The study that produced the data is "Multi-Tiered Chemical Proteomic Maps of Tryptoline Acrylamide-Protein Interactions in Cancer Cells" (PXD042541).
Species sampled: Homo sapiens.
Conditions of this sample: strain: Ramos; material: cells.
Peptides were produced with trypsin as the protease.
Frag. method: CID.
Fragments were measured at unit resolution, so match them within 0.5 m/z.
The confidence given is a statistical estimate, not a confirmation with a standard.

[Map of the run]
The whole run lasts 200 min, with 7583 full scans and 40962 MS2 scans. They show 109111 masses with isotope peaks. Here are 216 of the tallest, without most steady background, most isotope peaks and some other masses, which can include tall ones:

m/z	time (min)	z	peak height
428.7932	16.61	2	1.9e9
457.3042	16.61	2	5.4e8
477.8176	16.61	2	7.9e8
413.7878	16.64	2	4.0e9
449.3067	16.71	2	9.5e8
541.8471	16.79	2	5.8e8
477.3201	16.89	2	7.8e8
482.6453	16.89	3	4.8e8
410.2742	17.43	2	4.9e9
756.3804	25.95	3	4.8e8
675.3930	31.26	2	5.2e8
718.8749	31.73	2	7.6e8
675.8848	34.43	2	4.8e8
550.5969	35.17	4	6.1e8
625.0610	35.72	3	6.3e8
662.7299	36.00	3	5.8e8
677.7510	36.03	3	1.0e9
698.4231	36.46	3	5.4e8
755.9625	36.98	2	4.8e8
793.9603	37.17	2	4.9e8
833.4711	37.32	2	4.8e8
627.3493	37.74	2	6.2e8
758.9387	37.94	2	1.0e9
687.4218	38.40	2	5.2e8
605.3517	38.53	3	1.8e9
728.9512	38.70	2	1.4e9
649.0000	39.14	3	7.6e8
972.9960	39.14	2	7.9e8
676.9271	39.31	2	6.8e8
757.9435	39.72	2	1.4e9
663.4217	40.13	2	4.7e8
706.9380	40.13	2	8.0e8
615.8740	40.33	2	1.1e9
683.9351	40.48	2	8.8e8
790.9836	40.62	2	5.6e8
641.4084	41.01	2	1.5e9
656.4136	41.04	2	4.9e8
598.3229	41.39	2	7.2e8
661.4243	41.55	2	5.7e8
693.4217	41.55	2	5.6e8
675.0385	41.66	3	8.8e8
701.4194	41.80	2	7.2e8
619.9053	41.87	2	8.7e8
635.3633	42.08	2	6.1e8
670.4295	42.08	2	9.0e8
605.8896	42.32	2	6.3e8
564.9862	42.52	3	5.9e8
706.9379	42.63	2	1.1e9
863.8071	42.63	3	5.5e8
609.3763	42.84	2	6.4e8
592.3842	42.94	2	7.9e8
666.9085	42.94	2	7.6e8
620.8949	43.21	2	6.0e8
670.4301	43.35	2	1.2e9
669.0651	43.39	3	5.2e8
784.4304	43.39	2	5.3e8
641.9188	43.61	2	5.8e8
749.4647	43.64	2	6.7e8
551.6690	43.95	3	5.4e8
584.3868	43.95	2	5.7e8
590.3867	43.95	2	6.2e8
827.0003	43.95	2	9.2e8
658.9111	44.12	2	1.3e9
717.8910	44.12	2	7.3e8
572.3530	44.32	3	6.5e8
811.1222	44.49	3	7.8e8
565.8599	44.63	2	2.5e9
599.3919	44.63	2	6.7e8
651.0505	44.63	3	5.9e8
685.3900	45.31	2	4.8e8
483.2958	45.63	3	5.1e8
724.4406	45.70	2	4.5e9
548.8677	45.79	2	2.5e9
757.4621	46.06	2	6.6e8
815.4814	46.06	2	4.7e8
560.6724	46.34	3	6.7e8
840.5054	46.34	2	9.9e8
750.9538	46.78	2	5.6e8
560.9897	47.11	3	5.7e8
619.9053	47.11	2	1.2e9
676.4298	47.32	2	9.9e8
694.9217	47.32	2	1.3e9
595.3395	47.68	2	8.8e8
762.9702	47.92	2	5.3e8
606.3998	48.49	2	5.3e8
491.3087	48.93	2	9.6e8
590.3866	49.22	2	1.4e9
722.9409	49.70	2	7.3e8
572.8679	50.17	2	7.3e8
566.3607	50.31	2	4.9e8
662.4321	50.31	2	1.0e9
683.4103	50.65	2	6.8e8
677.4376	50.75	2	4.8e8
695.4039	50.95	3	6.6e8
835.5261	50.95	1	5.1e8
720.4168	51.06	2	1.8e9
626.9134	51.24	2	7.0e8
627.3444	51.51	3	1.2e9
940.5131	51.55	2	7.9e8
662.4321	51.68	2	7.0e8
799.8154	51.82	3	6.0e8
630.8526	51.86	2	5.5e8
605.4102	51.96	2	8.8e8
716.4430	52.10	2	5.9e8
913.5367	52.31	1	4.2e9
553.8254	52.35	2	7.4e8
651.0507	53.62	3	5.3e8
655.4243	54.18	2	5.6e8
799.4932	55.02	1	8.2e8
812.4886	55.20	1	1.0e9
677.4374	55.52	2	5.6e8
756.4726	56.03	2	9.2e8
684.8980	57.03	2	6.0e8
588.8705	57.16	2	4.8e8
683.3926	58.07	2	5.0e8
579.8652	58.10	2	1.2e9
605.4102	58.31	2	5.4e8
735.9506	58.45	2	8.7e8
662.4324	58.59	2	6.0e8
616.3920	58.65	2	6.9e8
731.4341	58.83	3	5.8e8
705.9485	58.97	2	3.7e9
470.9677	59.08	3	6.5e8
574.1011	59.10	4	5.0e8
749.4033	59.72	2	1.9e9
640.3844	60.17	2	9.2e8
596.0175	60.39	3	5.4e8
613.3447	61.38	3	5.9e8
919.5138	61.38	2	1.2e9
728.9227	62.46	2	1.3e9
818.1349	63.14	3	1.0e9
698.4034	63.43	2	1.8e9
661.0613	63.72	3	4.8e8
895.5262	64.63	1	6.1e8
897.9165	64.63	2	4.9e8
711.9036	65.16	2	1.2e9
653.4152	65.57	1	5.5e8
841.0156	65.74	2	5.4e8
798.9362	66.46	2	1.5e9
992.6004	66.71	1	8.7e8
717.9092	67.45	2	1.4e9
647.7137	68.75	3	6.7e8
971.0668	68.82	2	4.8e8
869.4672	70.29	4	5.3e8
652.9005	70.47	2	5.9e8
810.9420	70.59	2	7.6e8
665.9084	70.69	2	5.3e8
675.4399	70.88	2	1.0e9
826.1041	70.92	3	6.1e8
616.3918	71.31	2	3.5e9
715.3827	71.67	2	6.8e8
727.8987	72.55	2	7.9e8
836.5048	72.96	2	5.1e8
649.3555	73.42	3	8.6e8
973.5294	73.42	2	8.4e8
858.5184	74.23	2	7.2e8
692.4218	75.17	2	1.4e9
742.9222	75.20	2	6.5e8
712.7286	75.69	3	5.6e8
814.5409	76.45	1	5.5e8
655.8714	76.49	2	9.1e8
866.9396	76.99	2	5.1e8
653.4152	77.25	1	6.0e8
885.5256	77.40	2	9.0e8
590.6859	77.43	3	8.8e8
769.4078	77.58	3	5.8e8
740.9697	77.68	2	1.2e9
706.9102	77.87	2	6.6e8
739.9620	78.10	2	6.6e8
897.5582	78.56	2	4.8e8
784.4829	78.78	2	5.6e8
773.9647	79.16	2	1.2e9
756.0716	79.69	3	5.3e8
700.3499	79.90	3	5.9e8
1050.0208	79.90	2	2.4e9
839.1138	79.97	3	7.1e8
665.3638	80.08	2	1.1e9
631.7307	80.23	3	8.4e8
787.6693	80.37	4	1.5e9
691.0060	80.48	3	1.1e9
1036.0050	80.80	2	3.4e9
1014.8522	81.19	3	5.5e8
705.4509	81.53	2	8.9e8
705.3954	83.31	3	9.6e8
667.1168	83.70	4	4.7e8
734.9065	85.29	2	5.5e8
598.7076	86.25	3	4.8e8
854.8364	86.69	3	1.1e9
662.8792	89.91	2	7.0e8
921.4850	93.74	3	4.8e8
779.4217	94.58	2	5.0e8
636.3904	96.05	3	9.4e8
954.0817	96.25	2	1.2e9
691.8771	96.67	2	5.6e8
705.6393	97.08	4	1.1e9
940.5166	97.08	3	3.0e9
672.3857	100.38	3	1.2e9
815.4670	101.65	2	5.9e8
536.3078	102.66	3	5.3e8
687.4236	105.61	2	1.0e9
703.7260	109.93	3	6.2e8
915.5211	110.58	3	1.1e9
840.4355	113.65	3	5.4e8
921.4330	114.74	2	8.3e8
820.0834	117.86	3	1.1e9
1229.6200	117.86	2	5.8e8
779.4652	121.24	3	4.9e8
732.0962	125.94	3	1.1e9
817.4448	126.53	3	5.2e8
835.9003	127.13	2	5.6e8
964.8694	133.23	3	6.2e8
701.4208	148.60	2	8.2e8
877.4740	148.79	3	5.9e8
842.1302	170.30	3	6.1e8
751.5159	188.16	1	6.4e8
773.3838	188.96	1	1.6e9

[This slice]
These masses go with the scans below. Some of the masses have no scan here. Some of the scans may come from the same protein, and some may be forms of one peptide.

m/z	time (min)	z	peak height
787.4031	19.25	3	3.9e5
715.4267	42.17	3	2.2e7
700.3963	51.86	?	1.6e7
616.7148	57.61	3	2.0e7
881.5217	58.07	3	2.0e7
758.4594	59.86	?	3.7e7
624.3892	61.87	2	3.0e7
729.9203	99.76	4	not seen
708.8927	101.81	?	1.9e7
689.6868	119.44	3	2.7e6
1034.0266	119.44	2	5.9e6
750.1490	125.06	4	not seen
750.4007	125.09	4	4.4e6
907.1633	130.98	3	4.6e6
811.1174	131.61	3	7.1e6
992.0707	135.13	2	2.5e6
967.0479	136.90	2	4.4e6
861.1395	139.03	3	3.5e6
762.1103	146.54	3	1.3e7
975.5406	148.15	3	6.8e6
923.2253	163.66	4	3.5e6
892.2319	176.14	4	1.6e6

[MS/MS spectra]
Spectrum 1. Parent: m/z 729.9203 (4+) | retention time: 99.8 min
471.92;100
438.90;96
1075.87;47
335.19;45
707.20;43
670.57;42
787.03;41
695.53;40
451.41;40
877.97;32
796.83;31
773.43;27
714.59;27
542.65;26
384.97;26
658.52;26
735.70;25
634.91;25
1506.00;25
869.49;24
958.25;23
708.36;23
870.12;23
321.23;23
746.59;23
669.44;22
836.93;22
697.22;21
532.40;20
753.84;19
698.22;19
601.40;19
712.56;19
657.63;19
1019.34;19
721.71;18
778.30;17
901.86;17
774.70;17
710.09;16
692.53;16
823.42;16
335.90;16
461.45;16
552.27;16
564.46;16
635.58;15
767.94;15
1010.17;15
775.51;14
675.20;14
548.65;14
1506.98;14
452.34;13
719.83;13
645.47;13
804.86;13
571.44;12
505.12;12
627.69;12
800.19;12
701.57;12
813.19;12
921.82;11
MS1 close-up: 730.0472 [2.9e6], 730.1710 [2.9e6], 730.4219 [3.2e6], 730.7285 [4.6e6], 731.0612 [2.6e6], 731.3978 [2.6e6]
Peptide: [TMTpro]-GIGHVIK[TMTpro]VPDNYGDEIAIELR (0.99)
Interpreted peaks:
471.92;100 [n/a]
438.90;96 [n/a]
1075.87;47 [n/a]
335.19;45 [b4^2+]
707.20;43 [b8^2+]
670.57;42 [n/a]
787.03;41 [n/a]
695.53;40 [y12-H2O^2+]
451.41;40 [n/a]
877.97;32 [n/a]
796.83;31 [b17^3+]
773.43;27 [n/a]
714.59;27 [y6]
542.65;26 [b10^3+]
384.97;26 [b5^2+]
658.52;26 [n/a]
735.70;25 [n/a]
634.91;25 [b12^3+]
1506.00;25 [n/a]
869.49;24 [n/a]
958.25;23 [n/a]
708.36;23 [n/a]
870.12;23 [b11^2+]
321.23;23 [n/a]
746.59;23 [n/a]
669.44;22 [b4]
836.93;22 [n/a]
697.22;21 [n/a]
532.40;20 [b3]
753.84;19 [n/a]
698.22;19 [n/a]
601.40;19 [y5]
712.56;19 [n/a]
657.63;19 [b7^2+]
1019.34;19 [n/a]
721.71;18 [n/a]
778.30;17 [n/a]
901.86;17 [n/a]
774.70;17 [n/a]
710.09;16 [n/a]
692.53;16 [n/a]
823.42;16 [n/a]
335.90;16 [n/a]
461.45;16 [n/a]
552.27;16 [n/a]
564.46;16 [n/a]
635.58;15 [n/a]
767.94;15 [n/a]
1010.17;15 [n/a]
775.51;14 [n/a]
675.20;14 [n/a]
548.65;14 [n/a]
1506.98;14 [n/a]
452.34;13 [n/a]
719.83;13 [n/a]
645.47;13 [n/a]
804.86;13 [n/a]
571.44;12 [n/a]
505.12;12 [n/a]
627.69;12 [n/a]
800.19;12 [n/a]
701.57;12 [n/a]
813.19;12 [b10^2+]
921.82;11 [n/a]

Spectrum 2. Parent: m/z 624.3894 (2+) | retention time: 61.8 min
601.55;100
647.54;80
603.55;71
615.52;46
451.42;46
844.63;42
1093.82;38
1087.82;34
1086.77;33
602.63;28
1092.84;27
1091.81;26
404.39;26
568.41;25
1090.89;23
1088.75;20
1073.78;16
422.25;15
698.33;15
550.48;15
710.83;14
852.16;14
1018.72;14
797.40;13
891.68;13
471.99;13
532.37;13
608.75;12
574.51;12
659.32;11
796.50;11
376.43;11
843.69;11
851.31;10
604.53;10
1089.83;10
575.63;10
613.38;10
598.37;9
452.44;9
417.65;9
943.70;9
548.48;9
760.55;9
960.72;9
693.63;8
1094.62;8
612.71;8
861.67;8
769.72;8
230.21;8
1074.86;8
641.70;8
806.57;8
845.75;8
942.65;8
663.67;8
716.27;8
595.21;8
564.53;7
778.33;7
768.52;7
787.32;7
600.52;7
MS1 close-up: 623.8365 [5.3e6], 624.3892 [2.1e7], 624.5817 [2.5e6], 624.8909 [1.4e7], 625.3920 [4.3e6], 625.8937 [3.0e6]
Peptide: [TMTpro]-VGADITVLR (0.99)
Interpreted peaks:
601.55;100 [y5]
647.54;80 [b4]
603.55;71 [n/a]
615.52;46 [parent-H2O^2+]
451.42;46 [n/a]
844.63;42 [y8]
1093.82;38 [n/a]
1087.82;34 [n/a]
1086.77;33 [n/a]
602.63;28 [y5 M+1]
1092.84;27 [n/a]
1091.81;26 [n/a]
404.39;26 [b1]
568.41;25 [n/a]
1090.89;23 [n/a]
1088.75;20 [n/a]
1073.78;16 [b8]
422.25;15 [n/a]
698.33;15 [n/a]
550.48;15 [n/a]
710.83;14 [n/a]
852.16;14 [n/a]
1018.72;14 [n/a]
797.40;13 [n/a]
891.68;13 [n/a]
471.99;13 [n/a]
532.37;13 [b3]
608.75;12 [n/a]
574.51;12 [n/a]
659.32;11 [n/a]
796.50;11 [n/a]
376.43;11 [a1]
843.69;11 [b6-H2O]
851.31;10 [n/a]
604.53;10 [n/a]
1089.83;10 [n/a]
575.63;10 [n/a]
613.38;10 [n/a]
598.37;9 [n/a]
452.44;9 [n/a]
417.65;9 [n/a]
943.70;9 [n/a]
548.48;9 [n/a]
760.55;9 [b5]
960.72;9 [b7]
693.63;8 [n/a]
1094.62;8 [n/a]
612.71;8 [n/a]
861.67;8 [b6]
769.72;8 [n/a]
230.21;8 [n/a]
1074.86;8 [b8 M+1]
641.70;8 [n/a]
806.57;8 [n/a]
845.75;8 [y8 M+1]
942.65;8 [b7-H2O]
663.67;8 [n/a]
716.27;8 [n/a]
595.21;8 [n/a]
564.53;7 [n/a]
778.33;7 [n/a]
768.52;7 [n/a]
787.32;7 [n/a]
600.52;7 [n/a]

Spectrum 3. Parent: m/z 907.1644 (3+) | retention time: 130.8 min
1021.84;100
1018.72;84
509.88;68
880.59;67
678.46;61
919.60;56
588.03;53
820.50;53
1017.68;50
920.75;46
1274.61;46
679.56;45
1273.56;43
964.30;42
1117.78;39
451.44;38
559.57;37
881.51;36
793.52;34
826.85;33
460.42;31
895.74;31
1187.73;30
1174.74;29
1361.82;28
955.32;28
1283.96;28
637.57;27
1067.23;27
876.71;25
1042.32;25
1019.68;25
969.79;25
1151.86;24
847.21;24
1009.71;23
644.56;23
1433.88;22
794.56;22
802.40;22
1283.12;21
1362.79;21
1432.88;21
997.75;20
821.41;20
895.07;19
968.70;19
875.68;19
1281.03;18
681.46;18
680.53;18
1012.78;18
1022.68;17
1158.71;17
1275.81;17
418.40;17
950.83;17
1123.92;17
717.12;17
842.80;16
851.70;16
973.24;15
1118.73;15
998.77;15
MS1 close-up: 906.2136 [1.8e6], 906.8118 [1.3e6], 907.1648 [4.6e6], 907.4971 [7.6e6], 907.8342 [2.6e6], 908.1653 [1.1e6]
Peptide: [TMTpro]-ITEGDVVVGIASSGLHSN[Deamidated]GFSLVR (0.98)
Interpreted peaks:
1021.84;100 [b18^2+]
1018.72;84 [b7]
509.88;68 [n/a]
880.59;67 [y8]
678.46;61 [y6]
919.60;56 [b6]
588.03;53 [n/a]
820.50;53 [b5]
1017.68;50 [y9]
920.75;46 [n/a]
1274.61;46 [y12]
679.56;45 [n/a]
1273.56;43 [b23^2+]
964.30;42 [b17^2+]
1117.78;39 [b8]
451.44;38 [n/a]
559.57;37 [n/a]
881.51;36 [y8 M+1]
793.52;34 [y7]
826.85;33 [n/a]
460.42;31 [n/a]
895.74;31 [n/a]
1187.73;30 [y11]
1174.74;29 [b9]
1361.82;28 [y13]
955.32;28 [b17-H2O^2+]
1283.96;28 [n/a]
637.57;27 [n/a]
1067.23;27 [n/a]
876.71;25 [n/a]
1042.32;25 [n/a]
1019.68;25 [b7 M+1]
969.79;25 [n/a]
1151.86;24 [y23^2+]
847.21;24 [n/a]
1009.71;23 [n/a]
644.56;23 [n/a]
1433.88;22 [y14 M+1]
794.56;22 [y7 M+1]
802.40;22 [n/a]
1283.12;21 [n/a]
1362.79;21 [y13 M+1]
1432.88;21 [y14]
997.75;20 [n/a]
821.41;20 [b5 M+1]
895.07;19 [n/a]
968.70;19 [n/a]
875.68;19 [n/a]
1281.03;18 [n/a]
681.46;18 [y13^2+]
680.53;18 [n/a]
1012.78;18 [b18-H2O^2+]
1022.68;17 [n/a]
1158.71;17 [n/a]
1275.81;17 [n/a]
418.40;17 [b1]
950.83;17 [y19^2+]
1123.92;17 [b20^2+]
717.12;17 [y14^2+]
842.80;16 [n/a]
851.70;16 [y17^2+]
973.24;15 [n/a]
1118.73;15 [b8 M+1]
998.77;15 [n/a]

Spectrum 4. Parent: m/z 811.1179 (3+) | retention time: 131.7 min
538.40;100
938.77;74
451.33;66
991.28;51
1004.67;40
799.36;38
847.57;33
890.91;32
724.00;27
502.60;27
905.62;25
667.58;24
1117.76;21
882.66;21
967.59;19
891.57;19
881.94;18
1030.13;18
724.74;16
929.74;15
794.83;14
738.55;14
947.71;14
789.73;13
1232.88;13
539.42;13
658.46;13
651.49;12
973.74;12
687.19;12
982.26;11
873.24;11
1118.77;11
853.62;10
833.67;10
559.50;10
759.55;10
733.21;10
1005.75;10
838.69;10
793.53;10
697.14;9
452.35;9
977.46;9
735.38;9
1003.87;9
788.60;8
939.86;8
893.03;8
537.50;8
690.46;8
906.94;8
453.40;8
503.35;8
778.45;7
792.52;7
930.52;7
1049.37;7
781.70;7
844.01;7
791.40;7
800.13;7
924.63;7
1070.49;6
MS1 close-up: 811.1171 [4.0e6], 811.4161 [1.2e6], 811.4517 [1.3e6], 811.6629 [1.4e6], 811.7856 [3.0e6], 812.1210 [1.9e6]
Peptide: [TMTpro]-SLTEGLVLDTMNDSLSK[TMTpro] (0.99)
Interpreted peaks:
538.40;100 [y2]
938.77;74 [b15-H2O^2+]
451.33;66 [y1]
991.28;51 [b16^2+]
1004.67;40 [b7]
799.36;38 [n/a]
847.57;33 [b13^2+]
890.91;32 [b14^2+]
724.00;27 [b11-H2O^2+]
502.60;27 [n/a]
905.62;25 [b6]
667.58;24 [b10^2+]
1117.76;21 [b8]
882.66;21 [n/a]
967.59;19 [y6]
891.57;19 [n/a]
881.94;18 [n/a]
1030.13;18 [n/a]
724.74;16 [n/a]
929.74;15 [n/a]
794.83;14 [n/a]
738.55;14 [y4]
947.71;14 [b15^2+]
789.73;13 [n/a]
1232.88;13 [b9]
539.42;13 [y2 M+1]
658.46;13 [n/a]
651.49;12 [y3]
973.74;12 [n/a]
687.19;12 [n/a]
982.26;11 [b16-H2O^2+]
873.24;11 [n/a]
1118.77;11 [b8 M+1]
853.62;10 [y5]
833.67;10 [n/a]
559.50;10 [b8^2+]
759.55;10 [n/a]
733.21;10 [b11^2+]
1005.75;10 [b7 M+1]
838.69;10 [b13-H2O^2+]
793.53;10 [n/a]
697.14;9 [n/a]
452.35;9 [y1 M+1]
977.46;9 [n/a]
735.38;9 [n/a]
1003.87;9 [n/a]
788.60;8 [n/a]
939.86;8 [n/a]
893.03;8 [n/a]
537.50;8 [n/a]
690.46;8 [n/a]
906.94;8 [n/a]
453.40;8 [n/a]
503.35;8 [n/a]
778.45;7 [n/a]
792.52;7 [b5]
930.52;7 [n/a]
1049.37;7 [n/a]
781.70;7 [n/a]
844.01;7 [n/a]
791.40;7 [n/a]
800.13;7 [n/a]
924.63;7 [n/a]
1070.49;6 [n/a]

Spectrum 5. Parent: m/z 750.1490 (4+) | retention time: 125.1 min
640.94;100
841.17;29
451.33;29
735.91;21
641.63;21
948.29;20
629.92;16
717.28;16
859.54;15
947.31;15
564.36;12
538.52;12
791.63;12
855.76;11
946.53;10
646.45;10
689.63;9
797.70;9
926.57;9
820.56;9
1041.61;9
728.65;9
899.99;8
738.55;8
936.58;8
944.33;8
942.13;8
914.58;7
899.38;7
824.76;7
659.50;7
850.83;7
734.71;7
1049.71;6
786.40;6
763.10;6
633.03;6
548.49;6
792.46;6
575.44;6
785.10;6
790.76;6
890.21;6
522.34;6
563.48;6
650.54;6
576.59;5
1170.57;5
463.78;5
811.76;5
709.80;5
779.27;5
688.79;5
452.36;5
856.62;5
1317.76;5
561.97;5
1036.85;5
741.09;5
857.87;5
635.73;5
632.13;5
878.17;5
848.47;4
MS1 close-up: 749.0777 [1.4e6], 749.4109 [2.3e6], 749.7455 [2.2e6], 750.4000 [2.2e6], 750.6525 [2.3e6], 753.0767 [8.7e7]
Peptide: [TMTpro]-LIDAMK[TMTpro]PFGVFEDEEELNHR (0.99)
Interpreted peaks:
640.94;100 [b6^2+]
841.17;29 [b10^2+]
451.33;29 [n/a]
735.91;21 [n/a]
641.63;21 [n/a]
948.29;20 [n/a]
629.92;16 [n/a]
717.28;16 [n/a]
859.54;15 [y14^2+]
947.31;15 [n/a]
564.36;12 [n/a]
538.52;12 [n/a]
791.63;12 [b9^2+]
855.76;11 [n/a]
946.53;10 [n/a]
646.45;10 [b3]
689.63;9 [b7^2+ or a4]
797.70;9 [y6]
926.57;9 [y7]
820.56;9 [a5]
1041.61;9 [y8]
728.65;9 [y12-H2O^2+]
899.99;8 [n/a]
738.55;8 [n/a]
936.58;8 [n/a]
944.33;8 [n/a]
942.13;8 [n/a]
914.58;7 [n/a]
899.38;7 [n/a]
824.76;7 [n/a]
659.50;7 [y10^2+]
850.83;7 [n/a]
734.71;7 [n/a]
1049.71;6 [n/a]
786.40;6 [n/a]
763.10;6 [n/a]
633.03;6 [n/a]
548.49;6 [n/a]
792.46;6 [n/a]
575.44;6 [n/a]
785.10;6 [n/a]
790.76;6 [n/a]
890.21;6 [n/a]
522.34;6 [y4-NH3]
563.48;6 [n/a]
650.54;6 [n/a]
576.59;5 [n/a]
1170.57;5 [y9]
463.78;5 [n/a]
811.76;5 [n/a]
709.80;5 [n/a]
779.27;5 [n/a]
688.79;5 [n/a]
452.36;5 [n/a]
856.62;5 [n/a]
1317.76;5 [y10]
561.97;5 [n/a]
1036.85;5 [b13^2+]
741.09;5 [n/a]
857.87;5 [n/a]
635.73;5 [n/a]
632.13;5 [n/a]
878.17;5 [n/a]
848.47;4 [b5]

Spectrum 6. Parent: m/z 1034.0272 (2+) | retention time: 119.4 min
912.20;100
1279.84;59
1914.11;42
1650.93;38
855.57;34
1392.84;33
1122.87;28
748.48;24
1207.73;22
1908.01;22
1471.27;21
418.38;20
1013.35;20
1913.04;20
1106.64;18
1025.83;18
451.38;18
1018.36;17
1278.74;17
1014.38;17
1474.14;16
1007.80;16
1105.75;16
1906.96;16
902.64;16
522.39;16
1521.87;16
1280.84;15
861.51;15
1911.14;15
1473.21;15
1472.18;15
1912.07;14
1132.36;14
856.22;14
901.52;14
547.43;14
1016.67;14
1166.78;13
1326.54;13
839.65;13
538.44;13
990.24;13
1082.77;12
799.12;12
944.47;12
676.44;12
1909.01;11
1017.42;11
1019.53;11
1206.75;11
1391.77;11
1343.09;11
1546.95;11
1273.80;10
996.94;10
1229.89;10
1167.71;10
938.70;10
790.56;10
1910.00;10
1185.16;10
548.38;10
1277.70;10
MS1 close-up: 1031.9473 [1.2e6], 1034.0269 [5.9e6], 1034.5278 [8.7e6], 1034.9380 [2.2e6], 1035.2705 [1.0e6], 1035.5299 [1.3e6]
Peptide: [TMTpro]-IEENATGFSYESLFR (0.90)
Interpreted peaks:
912.20;100 [n/a]
1279.84;59 [n/a]
1914.11;42 [n/a]
1650.93;38 [n/a]
855.57;34 [n/a]
1392.84;33 [n/a]
1122.87;28 [n/a]
748.48;24 [n/a]
1207.73;22 [n/a]
1908.01;22 [n/a]
1471.27;21 [n/a]
418.38;20 [b1]
1013.35;20 [n/a]
1913.04;20 [n/a]
1106.64;18 [n/a]
1025.83;18 [parent-NH3^2+]
451.38;18 [y7^2+]
1018.36;17 [n/a]
1278.74;17 [n/a]
1014.38;17 [n/a]
1474.14;16 [n/a]
1007.80;16 [n/a]
1105.75;16 [y9]
1906.96;16 [n/a]
902.64;16 [n/a]
522.39;16 [y4]
1521.87;16 [n/a]
1280.84;15 [n/a]
861.51;15 [b5]
1911.14;15 [n/a]
1473.21;15 [n/a]
1472.18;15 [n/a]
1912.07;14 [n/a]
1132.36;14 [n/a]
856.22;14 [n/a]
901.52;14 [y7]
547.43;14 [b2]
1016.67;14 [n/a]
1166.78;13 [b8]
1326.54;13 [n/a]
839.65;13 [n/a]
538.44;13 [n/a]
990.24;13 [n/a]
1082.77;12 [n/a]
799.12;12 [n/a]
944.47;12 [b6-H2O]
676.44;12 [b3]
1909.01;11 [n/a]
1017.42;11 [n/a]
1019.53;11 [n/a]
1206.75;11 [y10]
1391.77;11 [y12]
1343.09;11 [n/a]
1546.95;11 [n/a]
1273.80;10 [n/a]
996.94;10 [n/a]
1229.89;10 [n/a]
1167.71;10 [b8 M+1]
938.70;10 [n/a]
790.56;10 [b4]
1910.00;10 [n/a]
1185.16;10 [n/a]
548.38;10 [n/a]
1277.70;10 [y11]

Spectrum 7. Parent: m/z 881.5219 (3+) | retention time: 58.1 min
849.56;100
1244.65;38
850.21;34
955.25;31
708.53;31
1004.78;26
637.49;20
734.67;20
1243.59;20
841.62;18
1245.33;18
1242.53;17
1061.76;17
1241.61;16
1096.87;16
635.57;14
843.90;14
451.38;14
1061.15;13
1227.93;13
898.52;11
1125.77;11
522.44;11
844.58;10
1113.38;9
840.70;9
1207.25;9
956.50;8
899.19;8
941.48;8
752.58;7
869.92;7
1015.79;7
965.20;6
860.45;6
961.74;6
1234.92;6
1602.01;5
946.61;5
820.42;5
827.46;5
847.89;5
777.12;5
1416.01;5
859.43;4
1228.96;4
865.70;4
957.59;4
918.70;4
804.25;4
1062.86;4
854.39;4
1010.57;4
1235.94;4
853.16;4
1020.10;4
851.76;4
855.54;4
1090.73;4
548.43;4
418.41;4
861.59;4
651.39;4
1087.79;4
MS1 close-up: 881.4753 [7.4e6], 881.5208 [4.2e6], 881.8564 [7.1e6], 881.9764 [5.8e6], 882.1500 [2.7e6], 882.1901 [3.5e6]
Peptide: [TMTpro]-LGETYK[TMTpro]DHENIVIAK[TMTpro] (0.99)
Interpreted peaks:
849.56;100 [n/a]
1244.65;38 [n/a]
850.21;34 [n/a]
955.25;31 [b11^2+]
708.53;31 [b7^2+]
1004.78;26 [b12^2+]
637.49;20 [b11^3+]
734.67;20 [y4]
1243.59;20 [n/a]
841.62;18 [b9^2+]
1245.33;18 [n/a]
1242.53;17 [n/a]
1061.76;17 [n/a]
1241.61;16 [n/a]
1096.87;16 [b14^2+]
635.57;14 [y3]
843.90;14 [n/a]
451.38;14 [y1]
1061.15;13 [b13^2+]
1227.93;13 [y8]
898.52;11 [b10^2+]
1125.77;11 [n/a]
522.44;11 [y2]
844.58;10 [n/a]
1113.38;9 [y14^2+]
840.70;9 [n/a]
1207.25;9 [n/a]
956.50;8 [n/a]
899.19;8 [n/a]
941.48;8 [n/a]
752.58;7 [n/a]
869.92;7 [n/a]
1015.79;7 [n/a]
965.20;6 [n/a]
860.45;6 [n/a]
961.74;6 [y6]
1234.92;6 [n/a]
1602.01;5 [n/a]
946.61;5 [n/a]
820.42;5 [n/a]
827.46;5 [n/a]
847.89;5 [n/a]
777.12;5 [b8^2+]
1416.01;5 [b7]
859.43;4 [n/a]
1228.96;4 [y8 M+1]
865.70;4 [n/a]
957.59;4 [n/a]
918.70;4 [n/a]
804.25;4 [n/a]
1062.86;4 [n/a]
854.39;4 [n/a]
1010.57;4 [n/a]
1235.94;4 [n/a]
853.16;4 [n/a]
1020.10;4 [n/a]
851.76;4 [n/a]
855.54;4 [n/a]
1090.73;4 [y7]
548.43;4 [n/a]
418.41;4 [b1]
861.59;4 [n/a]
651.39;4 [n/a]
1087.79;4 [b14-H2O^2+]

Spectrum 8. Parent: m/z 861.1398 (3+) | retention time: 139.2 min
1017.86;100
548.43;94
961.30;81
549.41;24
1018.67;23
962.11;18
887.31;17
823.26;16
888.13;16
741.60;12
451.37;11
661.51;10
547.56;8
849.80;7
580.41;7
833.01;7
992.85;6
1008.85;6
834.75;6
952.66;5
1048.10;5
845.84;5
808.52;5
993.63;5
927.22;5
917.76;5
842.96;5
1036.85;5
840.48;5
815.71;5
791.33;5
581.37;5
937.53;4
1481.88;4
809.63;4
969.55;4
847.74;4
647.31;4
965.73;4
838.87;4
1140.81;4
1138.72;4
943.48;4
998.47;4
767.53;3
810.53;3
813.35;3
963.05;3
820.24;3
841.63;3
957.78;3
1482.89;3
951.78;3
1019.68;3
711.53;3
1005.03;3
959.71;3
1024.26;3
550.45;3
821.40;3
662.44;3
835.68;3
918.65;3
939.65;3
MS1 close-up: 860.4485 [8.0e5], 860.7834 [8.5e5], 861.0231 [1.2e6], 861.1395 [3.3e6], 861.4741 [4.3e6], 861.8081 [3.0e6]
Peptide: [TMTpro]-SSVSSLSSVDEVYEFIPK[TMTpro] (0.90)
Interpreted peaks:
1017.86;100 [b16^2+]
548.43;94 [y2]
961.30;81 [b15^2+]
549.41;24 [y2 M+1]
1018.67;23 [n/a]
962.11;18 [n/a]
887.31;17 [b14^2+]
823.26;16 [b13^2+]
888.13;16 [n/a]
741.60;12 [b12^2+]
451.37;11 [y1]
661.51;10 [y3]
547.56;8 [n/a]
849.80;7 [n/a]
580.41;7 [n/a]
833.01;7 [n/a]
992.85;6 [n/a]
1008.85;6 [n/a]
834.75;6 [n/a]
952.66;5 [b7]
1048.10;5 [n/a]
845.84;5 [n/a]
808.52;5 [y4]
993.63;5 [n/a]
927.22;5 [n/a]
917.76;5 [n/a]
842.96;5 [n/a]
1036.85;5 [n/a]
840.48;5 [n/a]
815.71;5 [y11^2+]
791.33;5 [n/a]
581.37;5 [n/a]
937.53;4 [y5]
1481.88;4 [b12]
809.63;4 [n/a]
969.55;4 [n/a]
847.74;4 [n/a]
647.31;4 [n/a]
965.73;4 [n/a]
838.87;4 [n/a]
1140.81;4 [n/a]
1138.72;4 [b9]
943.48;4 [n/a]
998.47;4 [n/a]
767.53;3 [n/a]
810.53;3 [n/a]
813.35;3 [n/a]
963.05;3 [n/a]
820.24;3 [n/a]
841.63;3 [n/a]
957.78;3 [n/a]
1482.89;3 [b12 M+1]
951.78;3 [n/a]
1019.68;3 [n/a]
711.53;3 [n/a]
1005.03;3 [n/a]
959.71;3 [n/a]
1024.26;3 [n/a]
550.45;3 [n/a]
821.40;3 [n/a]
662.44;3 [y3 M+1]
835.68;3 [n/a]
918.65;3 [n/a]
939.65;3 [n/a]

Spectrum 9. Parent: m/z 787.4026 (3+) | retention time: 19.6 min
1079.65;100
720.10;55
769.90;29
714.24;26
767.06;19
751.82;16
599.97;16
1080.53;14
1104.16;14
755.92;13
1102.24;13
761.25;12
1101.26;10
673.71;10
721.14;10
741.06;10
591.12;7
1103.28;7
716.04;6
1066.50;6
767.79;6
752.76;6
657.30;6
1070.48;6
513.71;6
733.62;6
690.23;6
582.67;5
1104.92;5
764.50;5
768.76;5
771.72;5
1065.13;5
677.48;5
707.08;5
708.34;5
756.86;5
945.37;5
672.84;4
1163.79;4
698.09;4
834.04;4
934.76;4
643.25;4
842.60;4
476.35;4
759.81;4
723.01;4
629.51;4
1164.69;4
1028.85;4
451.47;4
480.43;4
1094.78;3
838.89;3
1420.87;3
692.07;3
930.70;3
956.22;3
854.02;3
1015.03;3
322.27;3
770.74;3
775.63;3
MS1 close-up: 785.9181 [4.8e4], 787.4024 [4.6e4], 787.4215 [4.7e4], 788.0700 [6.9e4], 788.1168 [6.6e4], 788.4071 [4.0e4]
Peptide: no confident match

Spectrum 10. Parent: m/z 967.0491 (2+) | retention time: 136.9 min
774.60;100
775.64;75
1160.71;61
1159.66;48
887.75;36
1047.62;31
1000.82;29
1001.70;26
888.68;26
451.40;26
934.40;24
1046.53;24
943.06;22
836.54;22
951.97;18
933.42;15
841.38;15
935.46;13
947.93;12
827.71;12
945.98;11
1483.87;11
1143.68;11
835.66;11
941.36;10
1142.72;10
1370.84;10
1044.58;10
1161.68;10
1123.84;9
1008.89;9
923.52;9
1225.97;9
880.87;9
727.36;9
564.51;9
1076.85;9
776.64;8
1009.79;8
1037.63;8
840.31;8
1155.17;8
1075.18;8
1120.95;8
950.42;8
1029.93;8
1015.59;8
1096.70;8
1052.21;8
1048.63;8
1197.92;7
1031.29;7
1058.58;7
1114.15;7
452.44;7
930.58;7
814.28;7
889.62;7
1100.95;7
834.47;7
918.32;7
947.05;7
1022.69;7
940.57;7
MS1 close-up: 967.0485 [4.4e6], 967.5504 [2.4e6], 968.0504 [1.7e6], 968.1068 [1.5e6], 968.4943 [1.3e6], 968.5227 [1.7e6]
Peptide: FGDPEC[Carbamidomethyl]QVILPLLK[TMTpro] (0.80); else other (0.20)
Interpreted peaks:
774.60;100 [y4]
775.64;75 [n/a]
1160.71;61 [n/a]
1159.66;48 [b10]
887.75;36 [y5]
1047.62;31 [n/a]
1000.82;29 [y6]
1001.70;26 [n/a]
888.68;26 [y5 M+1]
451.40;26 [y1]
934.40;24 [n/a]
1046.53;24 [b9]
943.06;22 [n/a]
836.54;22 [n/a]
951.97;18 [n/a]
933.42;15 [b8]
841.38;15 [n/a]
935.46;13 [n/a]
947.93;12 [n/a]
827.71;12 [n/a]
945.98;11 [n/a]
1483.87;11 [n/a]
1143.68;11 [n/a]
835.66;11 [n/a]
941.36;10 [n/a]
1142.72;10 [n/a]
1370.84;10 [n/a]
1044.58;10 [n/a]
1161.68;10 [n/a]
1123.84;9 [n/a]
1008.89;9 [n/a]
923.52;9 [n/a]
1225.97;9 [n/a]
880.87;9 [n/a]
727.36;9 [n/a]
564.51;9 [y2]
1076.85;9 [n/a]
776.64;8 [n/a]
1009.79;8 [n/a]
1037.63;8 [n/a]
840.31;8 [n/a]
1155.17;8 [n/a]
1075.18;8 [n/a]
1120.95;8 [n/a]
950.42;8 [n/a]
1029.93;8 [n/a]
1015.59;8 [n/a]
1096.70;8 [n/a]
1052.21;8 [n/a]
1048.63;8 [n/a]
1197.92;7 [n/a]
1031.29;7 [n/a]
1058.58;7 [n/a]
1114.15;7 [n/a]
452.44;7 [y1 M+1]
930.58;7 [n/a]
814.28;7 [n/a]
889.62;7 [n/a]
1100.95;7 [n/a]
834.47;7 [b7]
918.32;7 [n/a]
947.05;7 [n/a]
1022.69;7 [n/a]
940.57;7 [n/a]

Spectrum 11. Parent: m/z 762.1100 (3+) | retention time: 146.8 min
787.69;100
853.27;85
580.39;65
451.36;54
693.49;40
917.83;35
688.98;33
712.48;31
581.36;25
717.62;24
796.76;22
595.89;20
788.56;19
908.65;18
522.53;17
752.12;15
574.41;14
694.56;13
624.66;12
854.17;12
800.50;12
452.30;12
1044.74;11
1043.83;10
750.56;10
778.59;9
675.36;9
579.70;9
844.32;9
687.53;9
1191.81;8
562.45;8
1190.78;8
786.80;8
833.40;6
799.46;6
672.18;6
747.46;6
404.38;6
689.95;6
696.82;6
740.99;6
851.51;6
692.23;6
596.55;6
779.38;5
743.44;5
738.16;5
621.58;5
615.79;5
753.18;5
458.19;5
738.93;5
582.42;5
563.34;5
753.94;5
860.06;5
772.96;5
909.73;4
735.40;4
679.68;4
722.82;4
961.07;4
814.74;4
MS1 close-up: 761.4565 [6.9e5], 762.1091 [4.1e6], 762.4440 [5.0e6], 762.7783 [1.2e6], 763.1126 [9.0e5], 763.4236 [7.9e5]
Peptide: [TMTpro]-VAVILNEFGEGSALEK[TMTpro] (0.99)
Interpreted peaks:
787.69;100 [b13-H2O^2+]
853.27;85 [b14^2+]
580.39;65 [y2]
451.36;54 [y1]
693.49;40 [y3]
917.83;35 [b15^2+]
688.98;33 [b10^2+]
712.48;31 [n/a]
581.36;25 [y2 M+1]
717.62;24 [b11^2+]
796.76;22 [b13^2+]
595.89;20 [b8^2+]
788.56;19 [n/a]
908.65;18 [y6]
522.53;17 [b7^2+]
752.12;15 [b12-H2O^2+]
574.41;14 [b3]
694.56;13 [y3 M+1]
624.66;12 [b9^2+]
854.17;12 [n/a]
800.50;12 [b5]
452.30;12 [y1 M+1]
1044.74;11 [n/a]
1043.83;10 [n/a]
750.56;10 [n/a]
778.59;9 [n/a]
675.36;9 [n/a]
579.70;9 [n/a]
844.32;9 [n/a]
687.53;9 [b4]
1191.81;8 [n/a]
562.45;8 [y2-H2O]
1190.78;8 [b8]
786.80;8 [n/a]
833.40;6 [n/a]
799.46;6 [y12^2+]
672.18;6 [n/a]
747.46;6 [y4-NH3]
404.38;6 [b1]
689.95;6 [n/a]
696.82;6 [n/a]
740.99;6 [n/a]
851.51;6 [y5]
692.23;6 [n/a]
596.55;6 [n/a]
779.38;5 [n/a]
743.44;5 [n/a]
738.16;5 [n/a]
621.58;5 [y9^2+]
615.79;5 [n/a]
753.18;5 [n/a]
458.19;5 [n/a]
738.93;5 [n/a]
582.42;5 [n/a]
563.34;5 [n/a]
753.94;5 [n/a]
860.06;5 [n/a]
772.96;5 [n/a]
909.73;4 [y6 M+1]
735.40;4 [n/a]
679.68;4 [n/a]
722.82;4 [n/a]
961.07;4 [n/a]
814.74;4 [n/a]

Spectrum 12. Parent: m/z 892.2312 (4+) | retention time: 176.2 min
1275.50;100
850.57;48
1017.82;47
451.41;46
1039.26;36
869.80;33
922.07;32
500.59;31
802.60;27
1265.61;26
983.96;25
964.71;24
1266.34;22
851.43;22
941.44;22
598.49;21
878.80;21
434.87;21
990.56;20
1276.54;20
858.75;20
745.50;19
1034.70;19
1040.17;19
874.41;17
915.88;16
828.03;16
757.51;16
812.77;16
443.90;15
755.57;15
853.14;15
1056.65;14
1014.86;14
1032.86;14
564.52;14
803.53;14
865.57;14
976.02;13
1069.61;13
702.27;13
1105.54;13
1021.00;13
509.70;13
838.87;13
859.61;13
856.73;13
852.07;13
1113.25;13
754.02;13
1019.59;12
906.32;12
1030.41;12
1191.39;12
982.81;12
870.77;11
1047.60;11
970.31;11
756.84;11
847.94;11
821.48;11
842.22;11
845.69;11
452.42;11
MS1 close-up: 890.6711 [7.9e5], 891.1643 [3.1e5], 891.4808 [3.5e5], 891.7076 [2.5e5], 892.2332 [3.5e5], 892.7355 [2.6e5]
Peptide: [TMTpro]-TGPAATTLPDGAAAESLVESSEVAVIGFFK[TMTpro] with a sodium ion in place of a proton (+21.982 Da); the site is not settled (0.40); else other (0.60)
Interpreted peaks:
1275.50;100 [y22^2+]
850.57;48 [n/a]
1017.82;47 [b8]
451.41;46 [y1]
1039.26;36 [n/a]
869.80;33 [y13^2+]
922.07;32 [n/a]
500.59;31 [n/a]
802.60;27 [y4]
1265.61;26 [n/a]
983.96;25 [n/a]
964.71;24 [b18^2+]
1266.34;22 [n/a]
851.43;22 [n/a]
941.44;22 [n/a]
598.49;21 [y2]
878.80;21 [n/a]
434.87;21 [n/a]
990.56;20 [n/a]
1276.54;20 [n/a]
858.75;20 [b16^2+]
745.50;19 [y3]
1034.70;19 [n/a]
1040.17;19 [n/a]
874.41;17 [n/a]
915.88;16 [n/a]
828.03;16 [n/a]
757.51;16 [n/a]
812.77;16 [n/a]
443.90;15 [n/a]
755.57;15 [n/a]
853.14;15 [n/a]
1056.65;14 [n/a]
1014.86;14 [y6]
1032.86;14 [n/a]
564.52;14 [n/a]
803.53;14 [n/a]
865.57;14 [n/a]
976.02;13 [n/a]
1069.61;13 [y17^2+]
702.27;13 [n/a]
1105.54;13 [n/a]
1021.00;13 [n/a]
509.70;13 [n/a]
838.87;13 [n/a]
859.61;13 [n/a]
856.73;13 [n/a]
852.07;13 [n/a]
1113.25;13 [n/a]
754.02;13 [n/a]
1019.59;12 [n/a]
906.32;12 [n/a]
1030.41;12 [n/a]
1191.39;12 [n/a]
982.81;12 [n/a]
870.77;11 [n/a]
1047.60;11 [n/a]
970.31;11 [n/a]
756.84;11 [n/a]
847.94;11 [n/a]
821.48;11 [n/a]
842.22;11 [n/a]
845.69;11 [n/a]
452.42;11 [y1 M+1]

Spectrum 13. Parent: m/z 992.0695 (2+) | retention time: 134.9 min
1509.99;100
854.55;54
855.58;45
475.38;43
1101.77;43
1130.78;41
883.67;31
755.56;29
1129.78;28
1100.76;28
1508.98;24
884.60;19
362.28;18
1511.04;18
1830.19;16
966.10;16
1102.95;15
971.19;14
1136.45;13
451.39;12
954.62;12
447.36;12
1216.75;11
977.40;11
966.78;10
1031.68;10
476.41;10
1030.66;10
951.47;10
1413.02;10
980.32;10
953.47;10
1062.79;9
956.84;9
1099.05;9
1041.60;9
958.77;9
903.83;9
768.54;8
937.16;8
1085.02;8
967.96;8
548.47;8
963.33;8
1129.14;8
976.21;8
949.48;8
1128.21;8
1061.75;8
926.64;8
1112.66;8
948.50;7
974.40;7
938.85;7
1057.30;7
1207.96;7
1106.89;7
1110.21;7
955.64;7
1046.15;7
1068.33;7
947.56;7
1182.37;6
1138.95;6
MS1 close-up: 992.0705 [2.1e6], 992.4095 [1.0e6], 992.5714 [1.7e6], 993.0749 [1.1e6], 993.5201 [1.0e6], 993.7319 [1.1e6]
Peptide: [TMTpro]-GLPPVDFVPPIGVESR (0.90)
Interpreted peaks:
1509.99;100 [n/a]
854.55;54 [y8]
855.58;45 [n/a]
475.38;43 [b2]
1101.77;43 [a8]
1130.78;41 [n/a]
883.67;31 [b6]
755.56;29 [n/a]
1129.78;28 [b8]
1100.76;28 [y10]
1508.98;24 [y14]
884.60;19 [b6 M+1]
362.28;18 [b1]
1511.04;18 [n/a]
1830.19;16 [n/a]
966.10;16 [n/a]
1102.95;15 [n/a]
971.19;14 [n/a]
1136.45;13 [n/a]
451.39;12 [n/a]
954.62;12 [n/a]
447.36;12 [a2]
1216.75;11 [n/a]
977.40;11 [n/a]
966.78;10 [n/a]
1031.68;10 [n/a]
476.41;10 [b2 M+1]
1030.66;10 [b7]
951.47;10 [n/a]
1413.02;10 [n/a]
980.32;10 [n/a]
953.47;10 [n/a]
1062.79;9 [n/a]
956.84;9 [n/a]
1099.05;9 [n/a]
1041.60;9 [n/a]
958.77;9 [n/a]
903.83;9 [n/a]
768.54;8 [b5]
937.16;8 [n/a]
1085.02;8 [n/a]
967.96;8 [n/a]
548.47;8 [n/a]
963.33;8 [n/a]
1129.14;8 [n/a]
976.21;8 [n/a]
949.48;8 [n/a]
1128.21;8 [n/a]
1061.75;8 [n/a]
926.64;8 [n/a]
1112.66;8 [b8-NH3]
948.50;7 [n/a]
974.40;7 [n/a]
938.85;7 [n/a]
1057.30;7 [n/a]
1207.96;7 [n/a]
1106.89;7 [n/a]
1110.21;7 [n/a]
955.64;7 [n/a]
1046.15;7 [n/a]
1068.33;7 [n/a]
947.56;7 [n/a]
1182.37;6 [n/a]
1138.95;6 [n/a]

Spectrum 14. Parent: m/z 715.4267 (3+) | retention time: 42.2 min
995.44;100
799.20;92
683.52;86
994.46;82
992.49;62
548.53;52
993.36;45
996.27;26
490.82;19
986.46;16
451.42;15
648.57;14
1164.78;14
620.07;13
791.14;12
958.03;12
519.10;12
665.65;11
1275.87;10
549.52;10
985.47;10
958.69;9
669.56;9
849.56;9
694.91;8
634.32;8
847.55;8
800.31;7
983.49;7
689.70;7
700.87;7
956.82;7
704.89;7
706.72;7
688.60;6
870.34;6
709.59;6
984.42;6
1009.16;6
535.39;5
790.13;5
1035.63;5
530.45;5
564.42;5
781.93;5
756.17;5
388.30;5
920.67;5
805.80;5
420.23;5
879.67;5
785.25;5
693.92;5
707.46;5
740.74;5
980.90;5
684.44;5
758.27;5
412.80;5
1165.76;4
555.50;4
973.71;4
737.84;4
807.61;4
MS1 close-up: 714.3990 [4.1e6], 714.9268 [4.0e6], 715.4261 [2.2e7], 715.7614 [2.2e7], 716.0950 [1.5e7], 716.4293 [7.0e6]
Peptide: [TMTpro]-TEVSQWEK[TMTpro]PK[TMTpro] (0.99)
Interpreted peaks:
995.44;100 [n/a]
799.20;92 [b8^2+]
683.52;86 [n/a]
994.46;82 [n/a]
992.49;62 [n/a]
548.53;52 [y2]
993.36;45 [n/a]
996.27;26 [n/a]
490.82;19 [y3^2+]
986.46;16 [n/a]
451.42;15 [y1]
648.57;14 [y5^2+]
1164.78;14 [b7]
620.07;13 [n/a]
791.14;12 [n/a]
958.03;12 [n/a]
519.10;12 [n/a]
665.65;11 [n/a]
1275.87;10 [n/a]
549.52;10 [y2 M+1]
985.47;10 [n/a]
958.69;9 [n/a]
669.56;9 [n/a]
849.56;9 [b5]
694.91;8 [n/a]
634.32;8 [b3]
847.55;8 [b9^2+]
800.31;7 [n/a]
983.49;7 [n/a]
689.70;7 [n/a]
700.87;7 [n/a]
956.82;7 [n/a]
704.89;7 [n/a]
706.72;7 [n/a]
688.60;6 [n/a]
870.34;6 [y9^2+]
709.59;6 [n/a]
984.42;6 [n/a]
1009.16;6 [n/a]
535.39;5 [b2]
790.13;5 [n/a]
1035.63;5 [b6]
530.45;5 [y2-H2O]
564.42;5 [n/a]
781.93;5 [n/a]
756.17;5 [y7^2+]
388.30;5 [n/a]
920.67;5 [n/a]
805.80;5 [y8^2+]
420.23;5 [n/a]
879.67;5 [n/a]
785.25;5 [n/a]
693.92;5 [n/a]
707.46;5 [n/a]
740.74;5 [n/a]
980.90;5 [y3]
684.44;5 [n/a]
758.27;5 [n/a]
412.80;5 [n/a]
1165.76;4 [b7 M+1]
555.50;4 [y4^2+]
973.71;4 [n/a]
737.84;4 [n/a]
807.61;4 [n/a]

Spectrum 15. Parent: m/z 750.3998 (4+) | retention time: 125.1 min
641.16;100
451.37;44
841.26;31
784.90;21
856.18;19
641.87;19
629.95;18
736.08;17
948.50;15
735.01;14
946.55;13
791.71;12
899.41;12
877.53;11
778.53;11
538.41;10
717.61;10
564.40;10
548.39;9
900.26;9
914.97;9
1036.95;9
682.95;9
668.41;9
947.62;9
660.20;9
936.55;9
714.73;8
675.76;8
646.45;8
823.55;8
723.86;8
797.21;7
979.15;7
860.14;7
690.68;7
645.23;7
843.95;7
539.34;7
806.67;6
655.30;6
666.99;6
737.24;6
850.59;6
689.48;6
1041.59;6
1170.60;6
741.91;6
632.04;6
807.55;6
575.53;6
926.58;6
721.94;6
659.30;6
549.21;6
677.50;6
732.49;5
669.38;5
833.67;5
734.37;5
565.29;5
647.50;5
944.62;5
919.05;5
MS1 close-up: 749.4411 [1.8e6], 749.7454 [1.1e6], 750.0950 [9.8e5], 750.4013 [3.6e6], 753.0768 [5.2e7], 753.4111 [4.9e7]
Peptide: [TMTpro]-LIDAMK[TMTpro]PFGVFEDEEELNHR isolated at M+1 (0.99)
Interpreted peaks:
641.16;100 [b6^2+]
451.37;44 [n/a]
841.26;31 [b10^2+]
784.90;21 [y17^3+]
856.18;19 [n/a]
641.87;19 [n/a]
629.95;18 [n/a]
736.08;17 [n/a]
948.50;15 [n/a]
735.01;14 [n/a]
946.55;13 [n/a]
791.71;12 [b9^2+]
899.41;12 [n/a]
877.53;11 [n/a]
778.53;11 [n/a]
538.41;10 [n/a]
717.61;10 [b4 or y15^3+]
564.40;10 [n/a]
548.39;9 [n/a]
900.26;9 [n/a]
914.97;9 [b11^2+]
1036.95;9 [b13^2+]
682.95;9 [n/a]
668.41;9 [y5]
947.62;9 [n/a]
660.20;9 [n/a]
936.55;9 [n/a]
714.73;8 [n/a]
675.76;8 [n/a]
646.45;8 [b3]
823.55;8 [n/a]
723.86;8 [n/a]
797.21;7 [n/a]
979.15;7 [b12^2+]
860.14;7 [n/a]
690.68;7 [n/a]
645.23;7 [n/a]
843.95;7 [n/a]
539.34;7 [n/a]
806.67;6 [n/a]
655.30;6 [n/a]
666.99;6 [n/a]
737.24;6 [n/a]
850.59;6 [n/a]
689.48;6 [n/a]
1041.59;6 [y8]
1170.60;6 [y9]
741.91;6 [n/a]
632.04;6 [n/a]
807.55;6 [n/a]
575.53;6 [n/a]
926.58;6 [y7]
721.94;6 [n/a]
659.30;6 [y10^2+]
549.21;6 [n/a]
677.50;6 [n/a]
732.49;5 [n/a]
669.38;5 [n/a]
833.67;5 [n/a]
734.37;5 [n/a]
565.29;5 [n/a]
647.50;5 [n/a]
944.62;5 [n/a]
919.05;5 [n/a]

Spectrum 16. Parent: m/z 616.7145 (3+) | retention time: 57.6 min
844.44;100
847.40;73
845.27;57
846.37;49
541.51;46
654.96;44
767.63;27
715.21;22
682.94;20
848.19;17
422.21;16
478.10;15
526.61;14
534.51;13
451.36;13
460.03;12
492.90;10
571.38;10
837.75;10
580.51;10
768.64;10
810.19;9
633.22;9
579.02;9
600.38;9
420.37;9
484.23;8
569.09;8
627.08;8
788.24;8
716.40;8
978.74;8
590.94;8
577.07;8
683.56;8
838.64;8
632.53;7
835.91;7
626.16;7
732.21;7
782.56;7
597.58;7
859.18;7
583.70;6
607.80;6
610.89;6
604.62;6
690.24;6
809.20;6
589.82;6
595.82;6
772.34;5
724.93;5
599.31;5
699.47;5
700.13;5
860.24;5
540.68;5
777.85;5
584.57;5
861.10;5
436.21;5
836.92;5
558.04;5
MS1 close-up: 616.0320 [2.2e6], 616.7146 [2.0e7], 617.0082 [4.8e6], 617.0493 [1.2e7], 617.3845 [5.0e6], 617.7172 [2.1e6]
Peptide: [TMTpro]-DK[TMTpro]NDAVLPLVR (0.95)
Interpreted peaks:
844.44;100 [n/a]
847.40;73 [n/a]
845.27;57 [n/a]
846.37;49 [n/a]
541.51;46 [b4^2+]
654.96;44 [n/a]
767.63;27 [y7]
715.21;22 [y10^2+]
682.94;20 [b7^2+]
848.19;17 [n/a]
422.21;16 [n/a]
478.10;15 [n/a]
526.61;14 [n/a]
534.51;13 [n/a]
451.36;13 [n/a]
460.03;12 [n/a]
492.90;10 [n/a]
571.38;10 [n/a]
837.75;10 [b10^2+]
580.51;10 [n/a]
768.64;10 [y7 M+1]
810.19;9 [n/a]
633.22;9 [n/a]
579.02;9 [n/a]
600.38;9 [n/a]
420.37;9 [b1]
484.23;8 [y4]
569.09;8 [n/a]
627.08;8 [n/a]
788.24;8 [b9^2+]
716.40;8 [n/a]
978.74;8 [n/a]
590.94;8 [n/a]
577.07;8 [n/a]
683.56;8 [n/a]
838.64;8 [n/a]
632.53;7 [n/a]
835.91;7 [n/a]
626.16;7 [n/a]
732.21;7 [n/a]
782.56;7 [n/a]
597.58;7 [n/a]
859.18;7 [n/a]
583.70;6 [n/a]
607.80;6 [n/a]
610.89;6 [n/a]
604.62;6 [n/a]
690.24;6 [n/a]
809.20;6 [n/a]
589.82;6 [n/a]
595.82;6 [n/a]
772.34;5 [n/a]
724.93;5 [n/a]
599.31;5 [n/a]
699.47;5 [n/a]
700.13;5 [n/a]
860.24;5 [n/a]
540.68;5 [n/a]
777.85;5 [n/a]
584.57;5 [n/a]
861.10;5 [n/a]
436.21;5 [n/a]
836.92;5 [n/a]
558.04;5 [n/a]

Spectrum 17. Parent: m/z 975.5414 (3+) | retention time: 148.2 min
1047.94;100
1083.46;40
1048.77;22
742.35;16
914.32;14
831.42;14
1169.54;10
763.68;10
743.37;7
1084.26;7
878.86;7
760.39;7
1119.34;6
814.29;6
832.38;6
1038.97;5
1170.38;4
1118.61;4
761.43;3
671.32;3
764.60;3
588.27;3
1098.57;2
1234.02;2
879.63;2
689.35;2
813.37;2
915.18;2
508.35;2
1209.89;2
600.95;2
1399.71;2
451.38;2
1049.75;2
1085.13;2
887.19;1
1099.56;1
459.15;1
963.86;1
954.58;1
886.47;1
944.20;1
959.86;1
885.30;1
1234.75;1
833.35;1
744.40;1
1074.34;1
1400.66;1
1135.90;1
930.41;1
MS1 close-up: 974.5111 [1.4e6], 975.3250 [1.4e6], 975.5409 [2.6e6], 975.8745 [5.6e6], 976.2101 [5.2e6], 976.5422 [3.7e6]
Peptide: [Acetyl]-TEWETAAPAVAETPDIK[TMTpro]LFGK[TMTpro] (0.99)
Interpreted peaks:
1047.94;100 [y14^2+]
1083.46;40 [y15^2+]
1048.77;22 [n/a]
742.35;16 [b6-H2O]
914.32;14 [y11^2+]
831.42;14 [b7]
1169.54;10 [b11 or y17^2+]
763.68;10 [y8^2+]
743.37;7 [b6-H2O M+1]
1084.26;7 [n/a]
878.86;7 [n/a]
760.39;7 [b6]
1119.34;6 [n/a]
814.29;6 [n/a]
832.38;6 [b7 M+1]
1038.97;5 [n/a]
1170.38;4 [n/a]
1118.61;4 [y16^2+]
761.43;3 [b6 M+1]
671.32;3 [b5-H2O]
764.60;3 [n/a]
588.27;3 [b4]
1098.57;2 [b10]
1234.02;2 [y18^2+]
879.63;2 [n/a]
689.35;2 [n/a]
813.37;2 [n/a]
915.18;2 [n/a]
508.35;2 [n/a]
1209.89;2 [n/a]
600.95;2 [n/a]
1399.71;2 [b13]
451.38;2 [n/a]
1049.75;2 [n/a]
1085.13;2 [n/a]
887.19;1 [n/a]
1099.56;1 [b10 M+1]
459.15;1 [n/a]
963.86;1 [n/a]
954.58;1 [n/a]
886.47;1 [n/a]
944.20;1 [n/a]
959.86;1 [n/a]
885.30;1 [n/a]
1234.75;1 [n/a]
833.35;1 [n/a]
744.40;1 [n/a]
1074.34;1 [n/a]
1400.66;1 [b13 M+1]
1135.90;1 [n/a]
930.41;1 [n/a]

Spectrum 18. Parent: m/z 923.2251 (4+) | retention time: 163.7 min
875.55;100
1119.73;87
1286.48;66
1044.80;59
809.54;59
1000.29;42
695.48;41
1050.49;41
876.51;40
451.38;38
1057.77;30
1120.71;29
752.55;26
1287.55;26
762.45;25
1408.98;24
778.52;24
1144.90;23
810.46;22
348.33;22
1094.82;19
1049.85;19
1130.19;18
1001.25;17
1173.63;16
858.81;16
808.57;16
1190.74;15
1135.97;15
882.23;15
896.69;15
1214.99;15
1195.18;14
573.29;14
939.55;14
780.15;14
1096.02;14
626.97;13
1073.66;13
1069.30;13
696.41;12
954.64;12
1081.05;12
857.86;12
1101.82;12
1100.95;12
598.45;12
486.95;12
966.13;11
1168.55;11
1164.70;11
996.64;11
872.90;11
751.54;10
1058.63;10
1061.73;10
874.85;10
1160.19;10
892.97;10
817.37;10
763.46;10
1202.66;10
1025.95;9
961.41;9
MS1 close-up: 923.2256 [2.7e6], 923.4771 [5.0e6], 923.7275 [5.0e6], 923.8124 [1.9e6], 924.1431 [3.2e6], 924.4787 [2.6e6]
Peptide: [TMTpro]-WAAELPFPADSSDPASQLSYSQEVGGPFK[TMTpro] (0.99)
Interpreted peaks:
875.55;100 [b5]
1119.73;87 [b7]
1286.48;66 [y22^2+]
1044.80;59 [n/a]
809.54;59 [y5]
1000.29;42 [y16^2+]
695.48;41 [y3]
1050.49;41 [n/a]
876.51;40 [b5 M+1]
451.38;38 [y1]
1057.77;30 [y17^2+]
1120.71;29 [b7 M+1]
752.55;26 [y4]
1287.55;26 [n/a]
762.45;25 [b4]
1408.98;24 [n/a]
778.52;24 [n/a]
1144.90;23 [y19^2+]
810.46;22 [y5 M+1]
348.33;22 [y3^2+]
1094.82;19 [b18^2+]
1049.85;19 [n/a]
1130.19;18 [n/a]
1001.25;17 [n/a]
1173.63;16 [n/a]
858.81;16 [n/a]
808.57;16 [y12^2+]
1190.74;15 [n/a]
1135.97;15 [n/a]
882.23;15 [n/a]
896.69;15 [n/a]
1214.99;15 [n/a]
1195.18;14 [n/a]
573.29;14 [n/a]
939.55;14 [n/a]
780.15;14 [n/a]
1096.02;14 [n/a]
626.97;13 [y9^2+]
1073.66;13 [n/a]
1069.30;13 [n/a]
696.41;12 [y3 M+1]
954.64;12 [b6-H2O]
1081.05;12 [n/a]
857.86;12 [n/a]
1101.82;12 [n/a]
1100.95;12 [n/a]
598.45;12 [y2]
486.95;12 [n/a]
966.13;11 [n/a]
1168.55;11 [n/a]
1164.70;11 [n/a]
996.64;11 [n/a]
872.90;11 [n/a]
751.54;10 [n/a]
1058.63;10 [n/a]
1061.73;10 [n/a]
874.85;10 [n/a]
1160.19;10 [n/a]
892.97;10 [n/a]
817.37;10 [n/a]
763.46;10 [b4 M+1]
1202.66;10 [n/a]
1025.95;9 [n/a]
961.41;9 [n/a]

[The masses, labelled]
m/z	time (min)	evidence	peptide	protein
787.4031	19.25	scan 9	no label	-
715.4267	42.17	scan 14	[TMTpro]-TEVSQWEK[TMTpro]PK[TMTpro]	WAC
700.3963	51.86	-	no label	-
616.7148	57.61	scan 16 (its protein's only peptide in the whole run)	[TMTpro]-DK[TMTpro]NDAVLPLVR	RASA2 (rests on one peptide)
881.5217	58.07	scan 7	[TMTpro]-LGETYK[TMTpro]DHENIVIAK[TMTpro]	P4HB
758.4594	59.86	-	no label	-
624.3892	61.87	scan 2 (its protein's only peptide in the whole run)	[TMTpro]-VGADITVLR	GTPBP2 (rests on one peptide)
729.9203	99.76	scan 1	[TMTpro]-GIGHVIK[TMTpro]VPDNYGDEIAIELR	UPF1
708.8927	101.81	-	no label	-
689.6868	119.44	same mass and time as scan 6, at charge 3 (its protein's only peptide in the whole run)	[TMTpro]-IEENATGFSYESLFR	MITD1 (rests on one peptide)
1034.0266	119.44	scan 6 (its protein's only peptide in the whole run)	[TMTpro]-IEENATGFSYESLFR	MITD1 (rests on one peptide)
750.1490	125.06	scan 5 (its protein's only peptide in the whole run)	[TMTpro]-LIDAMK[TMTpro]PFGVFEDEEELNHR	PAPOLG (rests on one peptide)
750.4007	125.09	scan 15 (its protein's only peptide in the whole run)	[TMTpro]-LIDAMK[TMTpro]PFGVFEDEEELNHR isolated at M+1	PAPOLG (rests on one peptide)
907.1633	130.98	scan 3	[TMTpro]-ITEGDVVVGIASSGLHSN[Deamidated]GFSLVR	GART
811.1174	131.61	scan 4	[TMTpro]-SLTEGLVLDTMNDSLSK[TMTpro]	FOXM1
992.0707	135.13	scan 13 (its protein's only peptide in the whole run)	[TMTpro]-GLPPVDFVPPIGVESR	MAN1A1 (rests on one peptide)
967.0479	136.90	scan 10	FGDPEC[Carbamidomethyl]QVILPLLK[TMTpro] (uncertain)	GART, if the peptide is right
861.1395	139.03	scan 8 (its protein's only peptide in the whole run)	[TMTpro]-SSVSSLSSVDEVYEFIPK[TMTpro]	FOXN2 (rests on one peptide)
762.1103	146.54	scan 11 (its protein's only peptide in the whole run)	[TMTpro]-VAVILNEFGEGSALEK[TMTpro]	ZNG1A (or a close relative) (rests on one peptide)
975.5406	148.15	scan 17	[Acetyl]-TEWETAAPAVAETPDIK[TMTpro]LFGK[TMTpro]	RPS5
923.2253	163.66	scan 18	[TMTpro]-WAAELPFPADSSDPASQLSYSQEVGGPFK[TMTpro]	FOXM1
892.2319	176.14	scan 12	[TMTpro]-TGPAATTLPDGAAAESLVESSEVAVIGFFK[TMTpro] plus a sodium ion in place of a proton (+21.982 Da), site not determined (only a guess)	P4HB, if the peptide is right

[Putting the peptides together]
- Scans 4 and 18: 2 peptides of Forkhead box protein M1 (FOXM1, Q08050). These scans cover residues 571-599 and 717-733 of its 763 residues.